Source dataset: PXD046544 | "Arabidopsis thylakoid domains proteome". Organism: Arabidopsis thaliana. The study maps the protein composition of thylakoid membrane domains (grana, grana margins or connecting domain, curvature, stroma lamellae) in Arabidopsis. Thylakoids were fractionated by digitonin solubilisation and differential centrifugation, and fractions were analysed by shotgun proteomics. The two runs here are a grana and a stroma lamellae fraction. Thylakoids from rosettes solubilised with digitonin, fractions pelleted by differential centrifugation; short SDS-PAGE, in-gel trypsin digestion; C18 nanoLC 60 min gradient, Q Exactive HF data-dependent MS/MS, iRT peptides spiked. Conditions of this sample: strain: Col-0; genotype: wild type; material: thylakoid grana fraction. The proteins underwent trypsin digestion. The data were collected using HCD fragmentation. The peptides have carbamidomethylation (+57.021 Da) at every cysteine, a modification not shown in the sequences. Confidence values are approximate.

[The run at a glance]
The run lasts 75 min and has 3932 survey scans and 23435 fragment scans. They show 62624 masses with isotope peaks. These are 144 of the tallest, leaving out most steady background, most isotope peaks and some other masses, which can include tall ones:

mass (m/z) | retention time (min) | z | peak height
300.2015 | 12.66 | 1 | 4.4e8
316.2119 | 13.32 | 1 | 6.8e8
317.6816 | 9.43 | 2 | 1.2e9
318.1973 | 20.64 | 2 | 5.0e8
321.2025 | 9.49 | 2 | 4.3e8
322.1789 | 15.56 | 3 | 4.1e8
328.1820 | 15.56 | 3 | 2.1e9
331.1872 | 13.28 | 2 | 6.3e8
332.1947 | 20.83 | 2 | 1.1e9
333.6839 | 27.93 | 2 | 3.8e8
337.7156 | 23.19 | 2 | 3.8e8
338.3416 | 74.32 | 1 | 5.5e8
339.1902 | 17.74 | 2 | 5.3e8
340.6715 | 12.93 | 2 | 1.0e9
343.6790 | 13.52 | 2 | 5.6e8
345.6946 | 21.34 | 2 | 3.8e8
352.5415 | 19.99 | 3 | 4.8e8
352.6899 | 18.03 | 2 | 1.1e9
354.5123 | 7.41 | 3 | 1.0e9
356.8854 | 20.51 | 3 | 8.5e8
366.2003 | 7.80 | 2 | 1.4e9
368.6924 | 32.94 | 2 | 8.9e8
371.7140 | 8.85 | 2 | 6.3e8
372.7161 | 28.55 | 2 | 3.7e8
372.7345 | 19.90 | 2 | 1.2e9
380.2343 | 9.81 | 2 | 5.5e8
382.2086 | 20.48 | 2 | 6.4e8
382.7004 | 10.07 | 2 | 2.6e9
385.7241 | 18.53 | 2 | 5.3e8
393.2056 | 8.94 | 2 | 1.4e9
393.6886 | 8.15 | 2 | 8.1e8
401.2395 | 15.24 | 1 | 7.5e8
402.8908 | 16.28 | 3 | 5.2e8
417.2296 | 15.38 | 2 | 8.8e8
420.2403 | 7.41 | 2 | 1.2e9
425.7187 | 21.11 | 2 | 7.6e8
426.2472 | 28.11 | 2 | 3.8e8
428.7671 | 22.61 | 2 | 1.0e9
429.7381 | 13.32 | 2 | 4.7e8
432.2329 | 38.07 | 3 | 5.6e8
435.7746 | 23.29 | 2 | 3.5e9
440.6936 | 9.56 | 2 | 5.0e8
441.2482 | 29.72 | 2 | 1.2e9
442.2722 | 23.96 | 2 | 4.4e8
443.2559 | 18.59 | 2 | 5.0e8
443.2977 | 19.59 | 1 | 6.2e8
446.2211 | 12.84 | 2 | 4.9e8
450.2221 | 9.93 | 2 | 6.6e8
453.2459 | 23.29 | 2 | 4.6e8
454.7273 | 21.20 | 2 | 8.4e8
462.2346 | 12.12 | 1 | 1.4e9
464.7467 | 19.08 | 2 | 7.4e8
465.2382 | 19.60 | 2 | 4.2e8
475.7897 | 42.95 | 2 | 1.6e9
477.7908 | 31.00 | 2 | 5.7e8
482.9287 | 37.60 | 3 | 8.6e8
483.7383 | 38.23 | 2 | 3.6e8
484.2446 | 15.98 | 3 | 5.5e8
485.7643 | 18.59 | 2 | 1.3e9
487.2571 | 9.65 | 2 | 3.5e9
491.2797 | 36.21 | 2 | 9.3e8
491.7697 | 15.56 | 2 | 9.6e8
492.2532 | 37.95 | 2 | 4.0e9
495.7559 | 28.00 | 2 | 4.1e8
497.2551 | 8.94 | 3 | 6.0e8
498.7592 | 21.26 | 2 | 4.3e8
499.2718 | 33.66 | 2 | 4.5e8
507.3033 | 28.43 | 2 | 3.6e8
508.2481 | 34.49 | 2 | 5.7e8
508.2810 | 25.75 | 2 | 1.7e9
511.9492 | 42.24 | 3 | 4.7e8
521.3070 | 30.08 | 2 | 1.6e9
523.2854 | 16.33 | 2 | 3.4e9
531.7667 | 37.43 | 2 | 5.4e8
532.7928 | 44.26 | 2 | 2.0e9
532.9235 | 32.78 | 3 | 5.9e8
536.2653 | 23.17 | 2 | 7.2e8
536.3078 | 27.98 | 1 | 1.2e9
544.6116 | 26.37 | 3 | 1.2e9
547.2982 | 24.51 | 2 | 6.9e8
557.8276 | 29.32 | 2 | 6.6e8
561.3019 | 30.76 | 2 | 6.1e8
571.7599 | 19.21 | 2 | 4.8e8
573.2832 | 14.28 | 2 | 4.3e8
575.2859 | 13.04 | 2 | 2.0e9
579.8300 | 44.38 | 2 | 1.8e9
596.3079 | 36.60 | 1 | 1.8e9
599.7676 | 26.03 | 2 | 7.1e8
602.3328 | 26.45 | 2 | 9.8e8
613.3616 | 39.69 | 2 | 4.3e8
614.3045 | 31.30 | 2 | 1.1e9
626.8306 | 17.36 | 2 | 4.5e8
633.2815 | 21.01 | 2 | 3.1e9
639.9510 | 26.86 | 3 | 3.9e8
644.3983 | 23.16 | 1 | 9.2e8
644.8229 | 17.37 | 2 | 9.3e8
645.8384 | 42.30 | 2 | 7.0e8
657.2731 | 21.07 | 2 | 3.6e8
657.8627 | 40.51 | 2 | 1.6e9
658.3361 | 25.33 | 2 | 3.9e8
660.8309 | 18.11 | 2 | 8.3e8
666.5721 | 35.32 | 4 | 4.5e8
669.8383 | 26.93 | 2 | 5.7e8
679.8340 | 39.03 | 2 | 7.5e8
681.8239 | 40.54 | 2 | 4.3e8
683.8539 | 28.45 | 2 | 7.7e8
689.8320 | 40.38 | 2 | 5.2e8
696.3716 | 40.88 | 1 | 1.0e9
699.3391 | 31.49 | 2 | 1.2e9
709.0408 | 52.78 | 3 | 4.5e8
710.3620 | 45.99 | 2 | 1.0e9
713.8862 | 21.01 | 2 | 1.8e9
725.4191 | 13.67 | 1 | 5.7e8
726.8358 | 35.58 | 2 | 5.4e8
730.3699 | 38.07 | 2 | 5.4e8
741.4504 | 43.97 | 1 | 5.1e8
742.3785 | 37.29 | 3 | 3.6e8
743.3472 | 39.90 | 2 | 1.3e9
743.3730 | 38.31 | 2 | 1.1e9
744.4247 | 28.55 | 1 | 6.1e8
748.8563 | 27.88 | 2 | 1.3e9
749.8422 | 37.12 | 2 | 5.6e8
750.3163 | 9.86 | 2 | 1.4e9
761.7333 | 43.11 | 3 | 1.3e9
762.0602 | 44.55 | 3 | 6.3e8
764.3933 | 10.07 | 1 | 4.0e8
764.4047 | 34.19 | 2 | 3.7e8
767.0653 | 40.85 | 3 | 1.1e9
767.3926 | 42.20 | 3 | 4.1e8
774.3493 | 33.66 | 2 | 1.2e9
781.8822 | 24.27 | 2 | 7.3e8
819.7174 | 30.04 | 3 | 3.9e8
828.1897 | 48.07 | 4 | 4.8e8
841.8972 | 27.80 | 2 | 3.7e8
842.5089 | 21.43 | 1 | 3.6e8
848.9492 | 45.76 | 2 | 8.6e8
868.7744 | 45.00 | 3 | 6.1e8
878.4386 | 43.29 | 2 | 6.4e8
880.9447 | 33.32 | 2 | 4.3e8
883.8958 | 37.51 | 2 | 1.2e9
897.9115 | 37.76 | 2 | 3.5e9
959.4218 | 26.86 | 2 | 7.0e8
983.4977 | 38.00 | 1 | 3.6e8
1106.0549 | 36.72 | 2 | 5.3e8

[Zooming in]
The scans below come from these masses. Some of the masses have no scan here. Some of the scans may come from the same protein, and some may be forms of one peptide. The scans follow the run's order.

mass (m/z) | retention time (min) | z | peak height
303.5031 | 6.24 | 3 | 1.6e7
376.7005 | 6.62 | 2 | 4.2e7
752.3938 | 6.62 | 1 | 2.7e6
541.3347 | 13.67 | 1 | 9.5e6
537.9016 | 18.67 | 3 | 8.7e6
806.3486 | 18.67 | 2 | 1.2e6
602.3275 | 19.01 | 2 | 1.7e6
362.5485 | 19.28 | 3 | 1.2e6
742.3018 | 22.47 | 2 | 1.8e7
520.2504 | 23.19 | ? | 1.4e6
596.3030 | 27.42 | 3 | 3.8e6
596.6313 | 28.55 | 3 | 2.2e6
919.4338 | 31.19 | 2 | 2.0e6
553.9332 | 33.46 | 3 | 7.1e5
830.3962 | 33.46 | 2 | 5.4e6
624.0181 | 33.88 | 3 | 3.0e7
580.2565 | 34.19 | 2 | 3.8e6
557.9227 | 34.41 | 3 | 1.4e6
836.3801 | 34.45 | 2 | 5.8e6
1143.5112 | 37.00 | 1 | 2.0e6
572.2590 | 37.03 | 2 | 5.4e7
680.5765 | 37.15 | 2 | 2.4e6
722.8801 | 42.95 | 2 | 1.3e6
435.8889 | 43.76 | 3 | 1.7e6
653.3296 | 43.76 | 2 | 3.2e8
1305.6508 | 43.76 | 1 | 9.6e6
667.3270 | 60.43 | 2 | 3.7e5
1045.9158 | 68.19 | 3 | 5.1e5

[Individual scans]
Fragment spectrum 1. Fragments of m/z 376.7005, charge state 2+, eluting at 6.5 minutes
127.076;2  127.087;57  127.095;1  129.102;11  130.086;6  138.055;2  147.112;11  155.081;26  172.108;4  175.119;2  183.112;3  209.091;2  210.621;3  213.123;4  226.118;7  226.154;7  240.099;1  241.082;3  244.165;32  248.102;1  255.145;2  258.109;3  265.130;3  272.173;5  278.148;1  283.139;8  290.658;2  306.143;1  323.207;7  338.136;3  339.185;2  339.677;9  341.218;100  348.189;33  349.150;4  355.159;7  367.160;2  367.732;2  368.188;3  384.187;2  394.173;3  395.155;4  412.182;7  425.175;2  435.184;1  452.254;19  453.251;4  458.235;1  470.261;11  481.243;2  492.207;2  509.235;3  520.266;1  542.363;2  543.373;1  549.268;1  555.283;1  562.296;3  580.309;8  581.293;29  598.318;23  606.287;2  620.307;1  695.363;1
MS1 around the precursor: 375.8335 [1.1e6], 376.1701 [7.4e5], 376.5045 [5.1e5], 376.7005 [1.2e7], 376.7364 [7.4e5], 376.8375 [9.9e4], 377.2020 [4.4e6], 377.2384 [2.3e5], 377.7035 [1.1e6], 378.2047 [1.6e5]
Peaks accounted for:
  127.087 a2
  129.102 y1-H2O
  130.086 y1-NH3
  147.112 y1
  155.081 b2
  226.118 internal PQ
  226.154 y2-H2O
  240.099 internal QE-H2O
  244.165 y2
  255.145 a3
  258.109 internal QE
  265.130 b3-H2O
  283.139 b3
  290.658 y5-H2O^2
  323.207 y3-H2O
  339.185 y6-H2O^2
  339.677 y6-NH3^2
  341.218 y3
  348.189 y6^2
  355.159 internal PQE
  368.188 p-NH3^2
  384.187 a4
  394.173 b4-H2O
  395.155 b4-NH3
  412.182 b4
  452.254 y4-H2O
  470.261 y4
  481.243 a5
  492.207 b5-NH3
  509.235 b5
  549.268 internal PQEPP
  580.309 y5-H2O
  581.293 y5-NH3
  598.318 y5
  606.287 b6
Likeliest peptide: GPQEPPK
Match probability: 0.99

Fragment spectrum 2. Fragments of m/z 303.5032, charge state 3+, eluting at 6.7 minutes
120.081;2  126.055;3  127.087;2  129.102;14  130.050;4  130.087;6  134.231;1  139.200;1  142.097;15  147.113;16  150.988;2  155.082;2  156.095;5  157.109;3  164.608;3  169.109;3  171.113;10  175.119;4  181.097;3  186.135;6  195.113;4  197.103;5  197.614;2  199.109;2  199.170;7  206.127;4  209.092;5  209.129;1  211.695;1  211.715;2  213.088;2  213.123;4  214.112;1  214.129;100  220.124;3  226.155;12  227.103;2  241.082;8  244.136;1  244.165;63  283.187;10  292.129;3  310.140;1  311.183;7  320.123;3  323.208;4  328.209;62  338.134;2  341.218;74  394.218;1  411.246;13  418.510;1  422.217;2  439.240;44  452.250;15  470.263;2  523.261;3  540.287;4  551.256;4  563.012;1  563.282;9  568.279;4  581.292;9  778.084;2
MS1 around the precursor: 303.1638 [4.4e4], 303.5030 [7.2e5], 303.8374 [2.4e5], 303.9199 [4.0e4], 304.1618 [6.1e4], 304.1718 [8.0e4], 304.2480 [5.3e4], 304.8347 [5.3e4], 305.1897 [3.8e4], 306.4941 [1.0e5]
Relative to scan 1, this peptide measures about 156.10 Da heavier. Recurring here: scan 1's y1, y2, y3 and y4. Moved by the same mass: scan 1's b2 to 311.183 (b3 here), b3 to 439.240 (b4 here), b4 to 568.279 (b5 here).
Peaks accounted for:
  127.087 internal GP-CO
  129.102 y1-H2O
  130.087 y1-NH3
  147.113 y1
  155.082 internal GP
  156.095 b3^2
  171.113 y3^2
  186.135 a2
  195.113 internal PP
  197.103 b2-NH3
  199.109 internal EP-CO
  209.092 internal EP-H2O
  214.129 b2
  220.124 b4^2
  226.155 y2-H2O
  227.103 internal EP
  244.165 y2
  283.187 a3
  311.183 b3
  323.208 y3-H2O
  341.218 y3
  411.246 a4
  422.217 b4-NH3
  439.240 b4
  452.250 y4-H2O
  470.263 y4
  540.287 a5
  551.256 b5-NH3
  568.279 b5
  581.292 y5-NH3
Likeliest peptide: RGPQEPPK
Match probability: 0.99

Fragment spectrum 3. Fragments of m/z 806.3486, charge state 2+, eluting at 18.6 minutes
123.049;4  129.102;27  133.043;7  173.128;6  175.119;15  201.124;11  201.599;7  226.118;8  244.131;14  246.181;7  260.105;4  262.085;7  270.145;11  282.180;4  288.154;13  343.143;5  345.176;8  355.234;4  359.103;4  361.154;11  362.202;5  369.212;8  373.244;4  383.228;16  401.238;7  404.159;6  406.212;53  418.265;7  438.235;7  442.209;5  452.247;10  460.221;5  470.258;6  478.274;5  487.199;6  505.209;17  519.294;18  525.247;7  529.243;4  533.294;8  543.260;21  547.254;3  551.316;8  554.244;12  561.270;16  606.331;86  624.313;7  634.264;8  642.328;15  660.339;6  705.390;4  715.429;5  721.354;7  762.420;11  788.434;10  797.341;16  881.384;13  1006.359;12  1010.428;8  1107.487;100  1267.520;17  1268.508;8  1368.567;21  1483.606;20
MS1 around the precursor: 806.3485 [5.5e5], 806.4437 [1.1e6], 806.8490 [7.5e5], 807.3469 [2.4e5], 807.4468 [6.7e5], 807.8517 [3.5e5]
Peaks accounted for:
  133.043 imm(C(cam))
  175.119 y1
  226.118 b2-H2O
  244.131 b2
  262.085 internal TC
  345.176 b3
  478.274 y4
  487.199 b4-H2O
  505.209 b4
  554.244 y10^2
  606.331 y6
  634.264 y11^2
  721.354 y7
  797.341 p-H2O^2
  881.384 y8
  1006.359 b8
  1010.428 y9
  1107.487 y10
  1267.520 y11
  1368.567 y12
  1483.606 y13
Likeliest peptide: KDTCPECDGAGFVR
Match probability: 0.99

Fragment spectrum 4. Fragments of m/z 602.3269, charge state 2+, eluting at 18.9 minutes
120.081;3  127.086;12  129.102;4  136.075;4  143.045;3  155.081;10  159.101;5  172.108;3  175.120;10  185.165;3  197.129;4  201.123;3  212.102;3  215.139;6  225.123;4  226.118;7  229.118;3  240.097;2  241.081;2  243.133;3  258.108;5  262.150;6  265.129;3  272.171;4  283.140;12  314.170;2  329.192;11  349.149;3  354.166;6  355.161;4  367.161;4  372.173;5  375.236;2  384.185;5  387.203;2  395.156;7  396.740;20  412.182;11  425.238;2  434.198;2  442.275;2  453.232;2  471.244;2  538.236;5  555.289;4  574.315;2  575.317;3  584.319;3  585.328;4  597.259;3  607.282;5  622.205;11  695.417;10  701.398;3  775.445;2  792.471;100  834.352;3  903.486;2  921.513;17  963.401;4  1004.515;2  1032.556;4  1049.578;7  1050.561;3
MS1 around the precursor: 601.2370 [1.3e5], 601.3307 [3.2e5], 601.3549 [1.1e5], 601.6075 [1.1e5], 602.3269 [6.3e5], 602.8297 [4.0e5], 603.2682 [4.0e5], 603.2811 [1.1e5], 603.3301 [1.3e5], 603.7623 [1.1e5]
Against scan 1, the neutral mass is about 451.25 Da heavier. Recurring here: scan 1's b2, b3 and b4. Moved by the same mass: scan 1's y2 to 695.417 (y6 here), y3 to 792.471 (y7 here), y4 to 921.513 (y8 here), y5 to 1049.578 (y9 here).
Peaks accounted for:
  127.086 a2
  155.081 b2
  175.120 y1
  226.118 internal PQ
  240.097 internal QE-H2O
  258.108 internal QE
  265.129 b3-H2O
  272.171 y2
  283.140 b3
  329.192 y3
  355.161 internal PQE
  384.185 a4
  395.156 b4-NH3
  396.740 y7^2
  412.182 b4
  442.275 y4
  695.417 y6
  775.445 y7-NH3
  792.471 y7
  921.513 y8
  1049.578 y9
Likeliest peptide: GPQEPPK[Formyl]LGPR
Match probability: 0.90

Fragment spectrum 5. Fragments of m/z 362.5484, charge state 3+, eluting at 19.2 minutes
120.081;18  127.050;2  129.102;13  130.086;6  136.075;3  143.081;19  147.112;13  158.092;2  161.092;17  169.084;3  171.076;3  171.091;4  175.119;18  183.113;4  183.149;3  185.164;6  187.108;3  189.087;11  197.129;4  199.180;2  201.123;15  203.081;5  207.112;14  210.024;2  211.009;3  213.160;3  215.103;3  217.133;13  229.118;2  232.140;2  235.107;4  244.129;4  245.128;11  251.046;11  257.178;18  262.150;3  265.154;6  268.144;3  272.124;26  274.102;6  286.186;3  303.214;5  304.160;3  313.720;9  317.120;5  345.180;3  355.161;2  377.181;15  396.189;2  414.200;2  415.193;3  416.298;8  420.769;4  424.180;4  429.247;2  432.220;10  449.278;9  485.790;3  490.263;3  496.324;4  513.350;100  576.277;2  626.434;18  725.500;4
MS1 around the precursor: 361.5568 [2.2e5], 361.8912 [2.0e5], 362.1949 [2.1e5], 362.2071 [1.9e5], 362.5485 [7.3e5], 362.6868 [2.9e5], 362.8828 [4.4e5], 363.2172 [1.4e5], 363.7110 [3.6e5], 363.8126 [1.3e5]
Peaks accounted for:
  158.092 y1-NH3
  161.092 a2
  171.076 b2-H2O
  175.119 y1
  185.164 internal VL-CO
  187.108 internal DV-CO
  189.087 b2
  213.160 internal VL
  215.103 internal DV
  257.178 y4^2
  272.124 internal GDV
  274.102 internal TGD
  286.186 y2-NH3
  303.214 y2
  313.720 y5^2
  416.298 y3
  420.769 y7^2
  449.278 y8^2
  496.324 y4-NH3
  513.350 y4
  626.434 y5
  725.500 y6
Likeliest peptide: STGDVLPIKR
Match probability: 0.99

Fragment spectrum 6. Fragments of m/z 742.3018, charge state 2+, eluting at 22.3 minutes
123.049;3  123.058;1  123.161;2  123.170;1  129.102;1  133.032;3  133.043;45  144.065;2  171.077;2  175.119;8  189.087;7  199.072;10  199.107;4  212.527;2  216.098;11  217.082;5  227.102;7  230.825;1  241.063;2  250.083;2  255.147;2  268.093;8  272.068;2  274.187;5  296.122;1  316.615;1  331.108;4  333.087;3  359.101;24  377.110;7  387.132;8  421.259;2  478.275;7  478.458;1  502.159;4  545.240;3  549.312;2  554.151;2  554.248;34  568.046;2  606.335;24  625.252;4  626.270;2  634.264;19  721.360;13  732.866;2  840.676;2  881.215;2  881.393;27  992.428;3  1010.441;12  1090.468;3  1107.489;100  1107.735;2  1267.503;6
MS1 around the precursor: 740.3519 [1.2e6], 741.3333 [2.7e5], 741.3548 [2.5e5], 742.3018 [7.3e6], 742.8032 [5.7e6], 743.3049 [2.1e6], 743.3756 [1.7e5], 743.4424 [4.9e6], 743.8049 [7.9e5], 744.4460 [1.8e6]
Compared with scan 3, the neutral mass is about 128.09 Da lighter. Shared peaks include scan 3's y4, y6, y7, y8, y9, y10, y10^2 and y11^2. Shifted by that mass: that scan's b3 to 217.082 (b2 here), b4 to 377.110 (b3 here).
Peaks accounted for:
  133.043 imm(C(cam))
  175.119 y1
  189.087 a2
  199.072 b2-H2O
  199.107 internal PE-CO
  217.082 b2
  227.102 internal PE
  274.187 y2
  333.087 internal CDG
  359.101 b3-H2O
  377.110 b3
  387.132 internal CPE
  421.259 y3
  478.275 y4
  502.159 internal PECD
  545.240 y10-H2O^2
  549.312 y5
  554.248 y10^2
  606.335 y6
  625.252 y11-H2O^2
  634.264 y11^2
  721.360 y7
  881.393 y8
  992.428 y9-H2O
  1010.441 y9
  1090.468 y10-NH3
  1107.489 y10
Likeliest peptide: DTCPECDGAGFVR
Match probability: 0.99

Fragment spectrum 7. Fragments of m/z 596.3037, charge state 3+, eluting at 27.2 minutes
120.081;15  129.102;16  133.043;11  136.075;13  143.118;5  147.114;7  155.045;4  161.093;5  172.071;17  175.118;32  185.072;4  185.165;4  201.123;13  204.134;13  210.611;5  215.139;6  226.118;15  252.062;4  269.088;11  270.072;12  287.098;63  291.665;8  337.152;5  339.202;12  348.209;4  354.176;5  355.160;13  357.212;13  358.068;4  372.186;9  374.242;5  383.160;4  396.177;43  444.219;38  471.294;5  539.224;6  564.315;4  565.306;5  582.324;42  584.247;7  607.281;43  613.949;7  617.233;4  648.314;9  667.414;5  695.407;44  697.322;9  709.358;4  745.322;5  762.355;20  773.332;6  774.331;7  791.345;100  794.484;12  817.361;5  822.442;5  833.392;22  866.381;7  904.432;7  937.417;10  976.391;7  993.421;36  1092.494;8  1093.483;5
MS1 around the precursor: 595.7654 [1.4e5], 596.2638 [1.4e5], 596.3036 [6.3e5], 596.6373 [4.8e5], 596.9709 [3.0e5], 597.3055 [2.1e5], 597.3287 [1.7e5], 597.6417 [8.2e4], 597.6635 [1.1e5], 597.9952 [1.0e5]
Peaks accounted for:
  129.102 y1-H2O
  133.043 imm(C(cam))
  147.114 y1
  204.134 y2
  226.118 b2-H2O
  291.665 b5^2
  339.202 b3-H2O
  348.209 b6^2
  357.212 b3
  374.242 y4
  564.315 b5-H2O
  582.324 b5
  648.314 y6
  667.414 a6
  695.407 b6
  745.322 y7-NH3
  762.355 y7
  794.484 b7
  833.392 y8
  976.391 y9-NH3
  993.421 y9
  1092.494 y10
Likeliest peptide: KDLPQIVCANCNGLGK
Match probability: 0.99

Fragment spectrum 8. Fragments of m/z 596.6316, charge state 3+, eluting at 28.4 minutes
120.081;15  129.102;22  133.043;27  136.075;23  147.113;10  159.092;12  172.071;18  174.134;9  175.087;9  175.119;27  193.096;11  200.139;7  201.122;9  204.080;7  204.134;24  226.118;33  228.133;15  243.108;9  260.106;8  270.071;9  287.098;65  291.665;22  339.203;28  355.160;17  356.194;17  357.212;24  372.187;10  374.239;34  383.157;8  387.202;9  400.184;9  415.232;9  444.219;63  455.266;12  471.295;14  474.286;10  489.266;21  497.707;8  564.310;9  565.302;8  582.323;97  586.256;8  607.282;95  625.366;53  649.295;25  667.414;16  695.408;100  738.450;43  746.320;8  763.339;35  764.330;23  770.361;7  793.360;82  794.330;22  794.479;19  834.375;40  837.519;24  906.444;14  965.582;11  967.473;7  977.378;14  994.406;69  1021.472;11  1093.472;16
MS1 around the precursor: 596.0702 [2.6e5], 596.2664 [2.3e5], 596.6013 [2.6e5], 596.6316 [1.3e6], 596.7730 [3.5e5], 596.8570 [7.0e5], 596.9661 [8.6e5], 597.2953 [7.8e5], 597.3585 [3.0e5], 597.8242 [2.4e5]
Against scan 7, this peptide measures about 0.98 Da heavier. Recurring here: that scan's b3, b5, b5^2, b6, b7, y1, y2 and y4. Shifted by that mass: scan 7's y6 to 649.295, y7 to 763.339, y8 to 834.375, y9 to 994.406, y10 to 1093.472.
Peaks accounted for:
  129.102 y1-H2O
  133.043 imm(C(cam))
  147.113 y1
  204.134 y2
  226.118 b2-H2O
  228.133 internal GLG
  260.106 internal VC
  291.665 b5^2
  339.203 b3-H2O
  357.212 b3
  374.239 y4
  489.266 y5
  497.707 y9^2
  564.310 b5-H2O
  565.302 b5-NH3
  582.323 b5
  649.295 y6
  667.414 a6
  695.408 b6
  763.339 y7
  794.479 b7
  834.375 y8
  977.378 y9-NH3
  994.406 y9
  1093.472 y10
Likeliest peptide: KDLPQIVCANCN[Deamidated]GLGK
Match probability: 0.99

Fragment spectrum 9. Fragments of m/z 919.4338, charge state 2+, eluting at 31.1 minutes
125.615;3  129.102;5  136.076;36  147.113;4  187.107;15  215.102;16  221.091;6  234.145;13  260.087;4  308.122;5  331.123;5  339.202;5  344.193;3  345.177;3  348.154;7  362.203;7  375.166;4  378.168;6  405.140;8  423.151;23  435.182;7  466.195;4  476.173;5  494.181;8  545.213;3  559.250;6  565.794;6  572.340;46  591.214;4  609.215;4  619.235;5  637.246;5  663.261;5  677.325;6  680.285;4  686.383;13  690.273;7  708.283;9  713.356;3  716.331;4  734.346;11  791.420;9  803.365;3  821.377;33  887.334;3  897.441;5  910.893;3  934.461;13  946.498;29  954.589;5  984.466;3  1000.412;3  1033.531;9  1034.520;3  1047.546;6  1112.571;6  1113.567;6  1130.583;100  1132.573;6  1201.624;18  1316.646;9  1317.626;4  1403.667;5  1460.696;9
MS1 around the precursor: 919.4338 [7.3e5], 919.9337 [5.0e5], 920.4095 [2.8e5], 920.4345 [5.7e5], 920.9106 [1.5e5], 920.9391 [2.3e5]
Peaks accounted for:
  129.102 y1-H2O
  136.076 imm(Y)
  147.113 y1
  187.107 a2
  215.102 b2
  221.091 internal YG
  234.145 y2
  260.087 internal GSD
  308.122 internal YGS
  331.123 internal GSDA
  339.202 internal PLQ
  344.193 y3-H2O
  345.177 y3-NH3
  348.154 internal SPY
  362.203 y3
  375.166 internal PYN
  378.168 b3
  423.151 internal YGSD
  435.182 b4
  559.250 internal PSPYN
  565.794 y10^2
  572.340 y5
  619.235 b6-H2O
  637.246 b6
  680.285 a7
  686.383 y6
  690.273 b7-H2O
  708.283 b7
  713.356 internal PYNPLQ
  946.498 y8
  1033.531 y9
  1112.571 y10-H2O
  1113.567 y10-H2O+i
  1130.583 y10
  1201.624 y11
  1316.646 y12
  1403.667 y13
  1460.696 y14
Likeliest peptide: DVYGSDAPSPYNPLQSK
Match probability: 0.99

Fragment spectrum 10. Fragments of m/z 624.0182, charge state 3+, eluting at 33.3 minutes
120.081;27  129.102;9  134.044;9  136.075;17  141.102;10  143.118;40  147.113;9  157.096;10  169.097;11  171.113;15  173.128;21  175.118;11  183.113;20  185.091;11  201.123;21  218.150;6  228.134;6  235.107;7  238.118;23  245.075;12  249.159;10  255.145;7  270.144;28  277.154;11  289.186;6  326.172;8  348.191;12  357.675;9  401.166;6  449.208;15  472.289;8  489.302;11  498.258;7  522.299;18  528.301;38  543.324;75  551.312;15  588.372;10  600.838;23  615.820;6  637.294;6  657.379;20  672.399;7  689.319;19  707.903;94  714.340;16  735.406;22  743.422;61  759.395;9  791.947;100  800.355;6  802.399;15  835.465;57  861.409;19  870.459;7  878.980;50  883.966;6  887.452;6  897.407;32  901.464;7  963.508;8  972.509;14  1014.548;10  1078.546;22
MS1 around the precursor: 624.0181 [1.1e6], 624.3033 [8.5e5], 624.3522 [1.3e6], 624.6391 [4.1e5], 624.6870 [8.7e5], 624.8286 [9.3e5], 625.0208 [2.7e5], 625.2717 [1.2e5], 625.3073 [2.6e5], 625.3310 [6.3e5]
Peaks accounted for: -
Likeliest peptide: unassigned
Seems to contain ions of: GIDDIM[Oxidation]VSLAAK [z=2] - y1 147.113, b2 171.113, y2 218.150, y3 289.186, b4 401.166, y5 489.302, y6 588.372, y7 735.406, y10 1078.546

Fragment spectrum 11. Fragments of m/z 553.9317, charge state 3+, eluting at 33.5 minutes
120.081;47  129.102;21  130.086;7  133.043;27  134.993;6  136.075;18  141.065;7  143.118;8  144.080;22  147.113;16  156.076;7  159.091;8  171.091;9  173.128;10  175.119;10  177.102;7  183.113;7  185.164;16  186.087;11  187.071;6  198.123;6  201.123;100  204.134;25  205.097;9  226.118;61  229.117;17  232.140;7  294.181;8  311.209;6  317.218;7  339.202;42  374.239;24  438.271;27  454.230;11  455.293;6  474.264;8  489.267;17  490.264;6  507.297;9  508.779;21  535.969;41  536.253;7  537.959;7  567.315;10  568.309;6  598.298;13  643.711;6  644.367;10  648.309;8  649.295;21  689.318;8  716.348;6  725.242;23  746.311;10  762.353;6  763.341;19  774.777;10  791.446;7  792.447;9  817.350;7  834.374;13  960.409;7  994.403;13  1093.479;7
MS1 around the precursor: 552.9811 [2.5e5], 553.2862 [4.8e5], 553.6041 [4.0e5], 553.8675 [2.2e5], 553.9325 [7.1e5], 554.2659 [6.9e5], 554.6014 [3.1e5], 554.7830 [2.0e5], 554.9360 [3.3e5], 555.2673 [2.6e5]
Relative to scan 8, this peptide measures about 128.10 Da lighter. Recurring here: scan 8's y2, y4, y5, y6, y7, y8, y9 and y10. Moved by the same mass: that scan's b3 to 229.117 (b2 here), b5 to 454.230 (b4 here), b6 to 567.315 (b5 here).
Peaks accounted for:
  129.102 y1-H2O
  130.086 y1-NH3
  133.043 imm(C(cam))
  147.113 y1
  201.123 a2
  204.134 y2
  229.117 b2
  317.218 y3
  339.202 internal LPQ
  374.239 y4
  438.271 internal PQIV
  454.230 b4
  489.267 y5
  567.315 b5
  598.298 internal PQIVC
  649.295 y6
  716.348 y13^2
  746.311 y7-NH3
  763.341 y7
  817.350 y8-NH3
  834.374 y8
  994.403 y9
  1093.479 y10
Likeliest peptide: DLPQIVCANCN[Deamidated]GLGK
Match probability: 0.99

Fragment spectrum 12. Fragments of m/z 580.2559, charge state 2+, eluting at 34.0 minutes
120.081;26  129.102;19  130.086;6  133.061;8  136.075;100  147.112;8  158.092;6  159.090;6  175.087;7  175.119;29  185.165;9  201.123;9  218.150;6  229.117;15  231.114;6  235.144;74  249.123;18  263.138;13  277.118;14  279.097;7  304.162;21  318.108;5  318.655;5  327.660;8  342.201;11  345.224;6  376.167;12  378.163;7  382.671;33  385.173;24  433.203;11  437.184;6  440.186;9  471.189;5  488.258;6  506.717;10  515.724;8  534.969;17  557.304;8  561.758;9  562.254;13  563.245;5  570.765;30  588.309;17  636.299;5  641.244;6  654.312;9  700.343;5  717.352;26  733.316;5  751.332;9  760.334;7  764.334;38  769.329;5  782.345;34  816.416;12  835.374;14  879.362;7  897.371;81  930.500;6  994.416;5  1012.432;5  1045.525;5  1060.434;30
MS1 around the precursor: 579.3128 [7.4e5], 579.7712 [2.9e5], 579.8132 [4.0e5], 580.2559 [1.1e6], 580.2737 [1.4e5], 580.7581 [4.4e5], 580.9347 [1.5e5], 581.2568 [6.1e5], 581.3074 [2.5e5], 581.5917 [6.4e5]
Peaks accounted for:
  120.081 imm(F)
  136.075 imm(Y)
  158.092 y1-NH3
  159.090 imm(W)
  175.119 y1
  235.144 a2
  249.123 internal FE-CO
  263.138 b2
  277.118 internal FE
  279.097 internal YD
  304.162 y2
  318.108 internal DW[Oxidation]
  378.163 b3
  382.671 y5-H2O^2
  433.203 y3
  440.186 y6-H2O^2
  563.245 y4-NH3
  764.334 y5-H2O
  782.345 y5
  879.362 y6-H2O
  897.371 y6
  1060.434 y7
Likeliest peptide: VYDW[Oxidation]FEER
Match probability: 0.75
Alternative assignments: anything else (0.25)

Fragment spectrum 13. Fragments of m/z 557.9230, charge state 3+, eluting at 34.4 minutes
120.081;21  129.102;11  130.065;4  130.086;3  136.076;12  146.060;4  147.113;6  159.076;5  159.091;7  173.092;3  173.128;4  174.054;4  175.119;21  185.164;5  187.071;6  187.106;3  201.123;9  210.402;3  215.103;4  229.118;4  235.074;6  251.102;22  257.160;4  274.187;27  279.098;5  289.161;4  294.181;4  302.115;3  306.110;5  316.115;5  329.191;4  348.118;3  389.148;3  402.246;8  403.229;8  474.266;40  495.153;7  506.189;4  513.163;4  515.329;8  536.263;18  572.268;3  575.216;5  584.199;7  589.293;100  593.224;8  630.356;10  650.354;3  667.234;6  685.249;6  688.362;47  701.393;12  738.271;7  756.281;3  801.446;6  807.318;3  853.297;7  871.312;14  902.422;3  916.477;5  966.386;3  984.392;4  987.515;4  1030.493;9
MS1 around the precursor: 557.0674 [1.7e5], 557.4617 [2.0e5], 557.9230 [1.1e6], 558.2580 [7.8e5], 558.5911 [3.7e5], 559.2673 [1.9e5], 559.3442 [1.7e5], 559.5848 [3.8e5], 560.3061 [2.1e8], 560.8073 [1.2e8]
Peaks accounted for:
  136.076 imm(Y)
  159.076 internal AD-CO
  173.092 internal AT
  175.119 y1
  187.071 internal AD
  187.106 internal VD-CO
  201.123 internal DI-CO
  215.103 internal VD
  229.118 internal DI
  235.074 internal SM[Oxidation]
  251.102 a2
  257.160 y2-NH3
  274.187 y2
  279.098 b2
  306.110 internal SM[Oxidation]A
  316.115 internal DAE
  348.118 b3-H2O
  403.229 y3
  474.266 y4
  495.153 b4-H2O
  513.163 b4
  536.263 y10-NH3^2
  572.268 y5-NH3
  584.199 b5
  589.293 y5
  667.234 b6-H2O
  685.249 b6
  688.362 y6
  738.271 b7-H2O
  756.281 b7
  801.446 y7
  807.318 b8-CH4SO
  853.297 b8-H2O
  871.312 b8
  916.477 y8
  966.386 b9-H2O
  984.392 b9
  987.515 y9
Likeliest peptide: DYSM[Oxidation]ATADIVDAEVR
Match probability: 0.99

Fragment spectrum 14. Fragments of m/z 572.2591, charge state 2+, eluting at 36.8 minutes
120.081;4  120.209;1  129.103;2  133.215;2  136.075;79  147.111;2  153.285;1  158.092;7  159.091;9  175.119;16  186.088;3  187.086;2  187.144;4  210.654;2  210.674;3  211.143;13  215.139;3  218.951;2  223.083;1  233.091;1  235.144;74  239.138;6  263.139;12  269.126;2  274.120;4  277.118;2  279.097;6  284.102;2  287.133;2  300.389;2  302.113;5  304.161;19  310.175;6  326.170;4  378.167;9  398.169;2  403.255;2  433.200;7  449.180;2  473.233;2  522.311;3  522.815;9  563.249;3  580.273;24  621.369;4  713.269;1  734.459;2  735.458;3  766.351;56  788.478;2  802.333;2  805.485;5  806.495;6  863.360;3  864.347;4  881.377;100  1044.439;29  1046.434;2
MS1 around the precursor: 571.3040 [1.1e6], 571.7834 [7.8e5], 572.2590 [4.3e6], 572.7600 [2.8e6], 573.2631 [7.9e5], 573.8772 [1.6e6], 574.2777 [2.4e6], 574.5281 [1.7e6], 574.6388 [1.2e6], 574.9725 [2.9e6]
Peaks accounted for:
  120.081 imm(F)
  136.075 imm(Y)
  158.092 y1-NH3
  159.091 imm(W)
  175.119 y1
  235.144 a2
  263.139 b2
  274.120 internal DW-CO
  277.118 internal FE
  279.097 internal YD
  287.133 y2-NH3
  302.113 internal DW
  304.161 y2
  378.167 b3
  433.200 y3
  449.180 internal DWF
  563.249 p-H2O^2
  580.273 y4
  766.351 y5
  863.360 y6-H2O
  864.347 y6-NH3
  881.377 y6
  1044.439 y7
Likeliest peptide: VYDWFEER
Match probability: 0.99

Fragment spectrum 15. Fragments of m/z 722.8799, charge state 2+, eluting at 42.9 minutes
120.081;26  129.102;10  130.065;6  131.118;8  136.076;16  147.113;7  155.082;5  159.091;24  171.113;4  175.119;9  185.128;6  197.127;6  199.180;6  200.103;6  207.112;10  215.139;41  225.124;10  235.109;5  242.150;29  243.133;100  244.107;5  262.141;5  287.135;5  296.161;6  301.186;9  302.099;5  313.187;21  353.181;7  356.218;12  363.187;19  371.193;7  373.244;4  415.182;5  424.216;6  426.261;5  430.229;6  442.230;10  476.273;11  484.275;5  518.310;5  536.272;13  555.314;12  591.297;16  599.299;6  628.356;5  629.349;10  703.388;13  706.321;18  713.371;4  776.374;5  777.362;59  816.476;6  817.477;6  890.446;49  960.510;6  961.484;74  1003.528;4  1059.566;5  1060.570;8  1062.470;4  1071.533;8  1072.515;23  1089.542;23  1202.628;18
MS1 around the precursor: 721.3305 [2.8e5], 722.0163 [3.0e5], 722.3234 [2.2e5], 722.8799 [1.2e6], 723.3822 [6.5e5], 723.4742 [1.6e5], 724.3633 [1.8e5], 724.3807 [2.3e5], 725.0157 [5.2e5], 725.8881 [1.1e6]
Peaks accounted for:
  129.102 y1-H2O
  147.113 y1
  185.128 internal AI
  200.103 internal QA
  215.139 a2
  225.124 b2-H2O
  242.150 internal IQ
  243.133 b2
  262.141 y2
  302.099 internal ADD
  313.187 internal IQA
  353.181 internal EIQ-H2O
  356.218 b3
  363.187 y3
  371.193 internal EIQ
  415.182 internal IADD
  442.230 internal EIQA
  476.273 y4
  484.275 b4
  536.272 y10-H2O^2
  555.314 b5
  591.297 y5
  706.321 y6
  777.362 y7
  890.446 y8
  961.484 y9
  1071.533 y10-H2O
  1072.515 y10-NH3
  1089.542 y10
  1202.628 y11
Likeliest peptide: LEIQAIADDITS[Formyl]K
Match probability: 0.85
Alternative assignments: anything else (0.15)

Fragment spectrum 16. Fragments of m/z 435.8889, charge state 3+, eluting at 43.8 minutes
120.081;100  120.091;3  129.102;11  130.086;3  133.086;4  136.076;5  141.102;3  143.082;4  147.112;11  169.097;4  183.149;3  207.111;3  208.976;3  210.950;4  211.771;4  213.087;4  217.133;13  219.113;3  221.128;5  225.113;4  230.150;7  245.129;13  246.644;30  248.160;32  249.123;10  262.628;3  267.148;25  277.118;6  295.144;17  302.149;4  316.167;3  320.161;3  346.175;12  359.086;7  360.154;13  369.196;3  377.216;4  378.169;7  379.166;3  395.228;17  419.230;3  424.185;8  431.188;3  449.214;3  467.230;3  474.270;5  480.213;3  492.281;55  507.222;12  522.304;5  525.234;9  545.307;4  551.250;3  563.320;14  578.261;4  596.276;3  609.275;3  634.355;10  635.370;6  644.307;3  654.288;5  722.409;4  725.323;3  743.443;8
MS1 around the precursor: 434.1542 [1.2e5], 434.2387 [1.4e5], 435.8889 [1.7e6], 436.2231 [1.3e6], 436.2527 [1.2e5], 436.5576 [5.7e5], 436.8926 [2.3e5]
Peaks accounted for:
  120.081 imm(F)
  129.102 y1-H2O
  130.086 y1-NH3
  141.102 internal AP-CO
  143.082 internal AA
  147.112 y1
  169.097 internal AP
  217.133 internal PF-CO
  219.113 internal FA
  221.128 internal TF-CO
  230.150 y2-H2O
  245.129 internal PF
  246.644 y4^2
  248.160 y2
  249.123 internal TF
  267.148 a2
  277.118 internal FE
  295.144 b2
  302.149 internal TFA-H2O
  316.167 internal APF
  320.161 internal TFA
  346.175 internal PFT
  377.216 y3-H2O
  395.228 y3
  424.185 b3
  474.270 y4-H2O
  492.281 y4
  507.222 b4-H2O
  525.234 b4
  545.307 y5-H2O
  563.320 y5
  634.355 y6
  654.288 b5-H2O
  725.323 b6-H2O
Likeliest peptide: FFETFAAPFTK
Match probability: 0.99

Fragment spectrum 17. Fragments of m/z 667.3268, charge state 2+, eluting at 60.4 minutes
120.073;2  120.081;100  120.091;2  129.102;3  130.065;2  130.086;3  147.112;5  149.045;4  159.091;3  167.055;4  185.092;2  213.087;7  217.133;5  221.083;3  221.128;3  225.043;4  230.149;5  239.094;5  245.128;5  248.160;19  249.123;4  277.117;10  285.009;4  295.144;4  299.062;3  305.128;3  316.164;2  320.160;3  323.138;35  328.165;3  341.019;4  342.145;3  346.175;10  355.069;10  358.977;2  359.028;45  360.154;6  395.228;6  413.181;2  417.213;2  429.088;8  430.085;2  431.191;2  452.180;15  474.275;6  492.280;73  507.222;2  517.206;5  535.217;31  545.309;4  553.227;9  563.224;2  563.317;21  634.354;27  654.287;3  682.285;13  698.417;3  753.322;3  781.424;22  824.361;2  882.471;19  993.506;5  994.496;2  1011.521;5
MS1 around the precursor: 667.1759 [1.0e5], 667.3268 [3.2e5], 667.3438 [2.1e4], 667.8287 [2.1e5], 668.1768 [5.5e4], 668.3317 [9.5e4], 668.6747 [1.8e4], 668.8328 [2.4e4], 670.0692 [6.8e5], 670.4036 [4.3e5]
Relative to scan 16, this peptide measures about 27.99 Da heavier. Recurring here: that scan's y1, y2, y3, y4, y5 and y6. Moved by the same mass: scan 16's b2 to 323.138, b3 to 452.180, b4 to 553.227.
Peaks accounted for:
  120.081 imm(F)
  129.102 y1-H2O
  130.086 y1-NH3
  147.112 y1
  217.133 internal PF-CO
  221.128 internal TF-CO
  230.149 y2-H2O
  245.128 internal PF
  248.160 y2
  249.123 internal TF
  277.117 internal FE
  295.144 a2
  305.128 b2-H2O
  316.164 internal APF
  320.160 internal TFA
  323.138 b2
  328.165 internal PFT-H2O
  346.175 internal PFT
  395.228 y3
  417.213 internal APFT
  452.180 b3
  474.275 y4-H2O
  492.280 y4
  535.217 b4-H2O
  545.309 y5-H2O
  553.227 b4
  563.317 y5
  634.354 y6
  682.285 b5-H2O
  753.322 b6-H2O
  781.424 y7
  824.361 b7-H2O
  882.471 y8
  993.506 y9-H2O
  1011.521 y9
Likeliest peptide: [Formyl]-FFETFAAPFTK
Match probability: 0.85
Alternative assignments: anything else (0.15)

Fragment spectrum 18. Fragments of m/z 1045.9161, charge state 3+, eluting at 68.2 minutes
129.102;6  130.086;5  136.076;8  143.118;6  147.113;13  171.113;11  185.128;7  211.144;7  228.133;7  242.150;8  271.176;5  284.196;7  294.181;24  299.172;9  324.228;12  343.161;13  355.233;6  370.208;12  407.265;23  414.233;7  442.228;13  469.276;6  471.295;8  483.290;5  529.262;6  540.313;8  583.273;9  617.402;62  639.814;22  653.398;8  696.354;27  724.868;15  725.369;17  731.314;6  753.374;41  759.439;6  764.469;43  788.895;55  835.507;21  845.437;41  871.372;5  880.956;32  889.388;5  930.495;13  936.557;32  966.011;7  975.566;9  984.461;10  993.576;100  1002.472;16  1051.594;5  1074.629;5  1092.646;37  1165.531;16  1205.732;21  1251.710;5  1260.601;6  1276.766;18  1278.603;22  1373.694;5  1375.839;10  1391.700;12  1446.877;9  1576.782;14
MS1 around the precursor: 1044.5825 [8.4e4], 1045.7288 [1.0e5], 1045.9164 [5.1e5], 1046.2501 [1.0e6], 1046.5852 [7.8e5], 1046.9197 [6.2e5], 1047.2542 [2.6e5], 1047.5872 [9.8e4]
Peaks accounted for:
  129.102 y1-H2O
  130.086 y1-NH3
  136.076 imm(Y)
  143.118 a2
  147.113 y1
  171.113 b2
  185.128 internal AI
  211.144 internal PI
  228.133 b3
  242.150 internal GAI
  284.196 internal LIG
  294.181 y2
  299.172 internal IGGA
  324.228 internal PIL
  343.161 b4
  355.233 internal AIAV
  407.265 y3
  414.233 a5
  442.228 b5
  471.295 internal FPIL
  529.262 b6
  617.402 y5
  731.314 b8
  764.469 y6
  835.507 y7
  871.372 b10-H2O
  889.388 b10
  936.557 y8
  975.566 y9-H2O
  984.461 b11-H2O
  993.576 y9
  1002.472 b11
  1074.629 y10-H2O
  1092.646 y10
  1165.531 b12
  1205.732 y11
  1251.710 y25-H2O^2
  1260.601 b13-H2O
  1276.766 y12
  1373.694 b14-H2O
  1375.839 y13
  1391.700 b14
  1446.877 y14
  1576.782 b17
Likeliest peptide: AVGDVSSDGTIYLIGGAIAVALVGTAFPILFK
Match probability: 0.99

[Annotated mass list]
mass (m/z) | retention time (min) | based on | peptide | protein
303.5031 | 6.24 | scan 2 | RGPQEPPK | PSAH2 (or a close relative)
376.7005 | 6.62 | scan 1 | GPQEPPK | PSAH2 (or a close relative)
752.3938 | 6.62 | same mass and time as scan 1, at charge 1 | GPQEPPK | PSAH2 (or a close relative)
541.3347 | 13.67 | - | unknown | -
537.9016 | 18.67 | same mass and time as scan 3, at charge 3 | KDTCPECDGAGFVR | Transmembrane protein (A0A654FXJ4)
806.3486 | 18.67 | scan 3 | KDTCPECDGAGFVR | Transmembrane protein (A0A654FXJ4)
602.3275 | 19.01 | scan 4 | GPQEPPK[Formyl]LGPR | PSAH2 (or a close relative)
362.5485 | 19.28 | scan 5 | STGDVLPIKR | PSAH2
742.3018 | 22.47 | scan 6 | DTCPECDGAGFVR | Transmembrane protein (A0A654FXJ4)
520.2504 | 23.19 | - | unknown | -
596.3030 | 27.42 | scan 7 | KDLPQIVCANCNGLGK | Transmembrane protein (A0A654FXJ4)
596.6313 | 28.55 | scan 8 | KDLPQIVCANCN[Deamidated]GLGK | Transmembrane protein (A0A654FXJ4)
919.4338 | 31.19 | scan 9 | DVYGSDAPSPYNPLQSK | PSAH2 (or a close relative)
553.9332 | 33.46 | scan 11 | DLPQIVCANCN[Deamidated]GLGK | Transmembrane protein (A0A654FXJ4)
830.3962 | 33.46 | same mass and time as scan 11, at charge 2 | DLPQIVCANCN[Deamidated]GLGK | Transmembrane protein (A0A654FXJ4)
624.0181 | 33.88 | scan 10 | unknown | -
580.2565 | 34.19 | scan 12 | VYDW[Oxidation]FEER (uncertain) | petB, if the peptide is right
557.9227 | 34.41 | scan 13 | DYSM[Oxidation]ATADIVDAEVR | FTSH1
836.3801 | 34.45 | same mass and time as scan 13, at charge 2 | DYSM[Oxidation]ATADIVDAEVR | FTSH1
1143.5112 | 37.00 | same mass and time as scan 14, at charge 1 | VYDWFEER | petB
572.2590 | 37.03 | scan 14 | VYDWFEER | petB
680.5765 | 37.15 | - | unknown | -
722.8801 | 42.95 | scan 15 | LEIQAIADDITS[Formyl]K | petB
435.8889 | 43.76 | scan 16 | FFETFAAPFTK | PSAH2 (or a close relative)
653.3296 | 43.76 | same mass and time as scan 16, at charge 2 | FFETFAAPFTK | PSAH2 (or a close relative)
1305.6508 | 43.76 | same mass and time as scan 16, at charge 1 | FFETFAAPFTK | PSAH2 (or a close relative)
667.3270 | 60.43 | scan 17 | [Formyl]-FFETFAAPFTK | PSAH2 (or a close relative)
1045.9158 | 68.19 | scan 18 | AVGDVSSDGTIYLIGGAIAVALVGTAFPILFK | Transmembrane protein (A0A654FXJ4)

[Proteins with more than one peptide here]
- Scans 1, 2, 4, 5, 9, 16 and 17: 6 peptides of Photosystem I reaction center subunit VI-2, chloroplastic (PSAH2, Q9SUI6). These scans cover residues 72-99 and 122-142 of its 145 residues. 5 of the peptides could also come from a close relative.
- Scans 3, 6, 7, 8, 11 and 18: 5 peptides of Transmembrane protein (AN1_LOCUS21006, A0A654FXJ4). These scans cover residues 48-79, 81-94 and 107-122 of its 129 residues.
- Scans 14 and 15: 2 peptides of Cytochrome b6 (petB, P56773). These scans cover residues 4-24 of its 215 residues. Scan 12 may belong here too.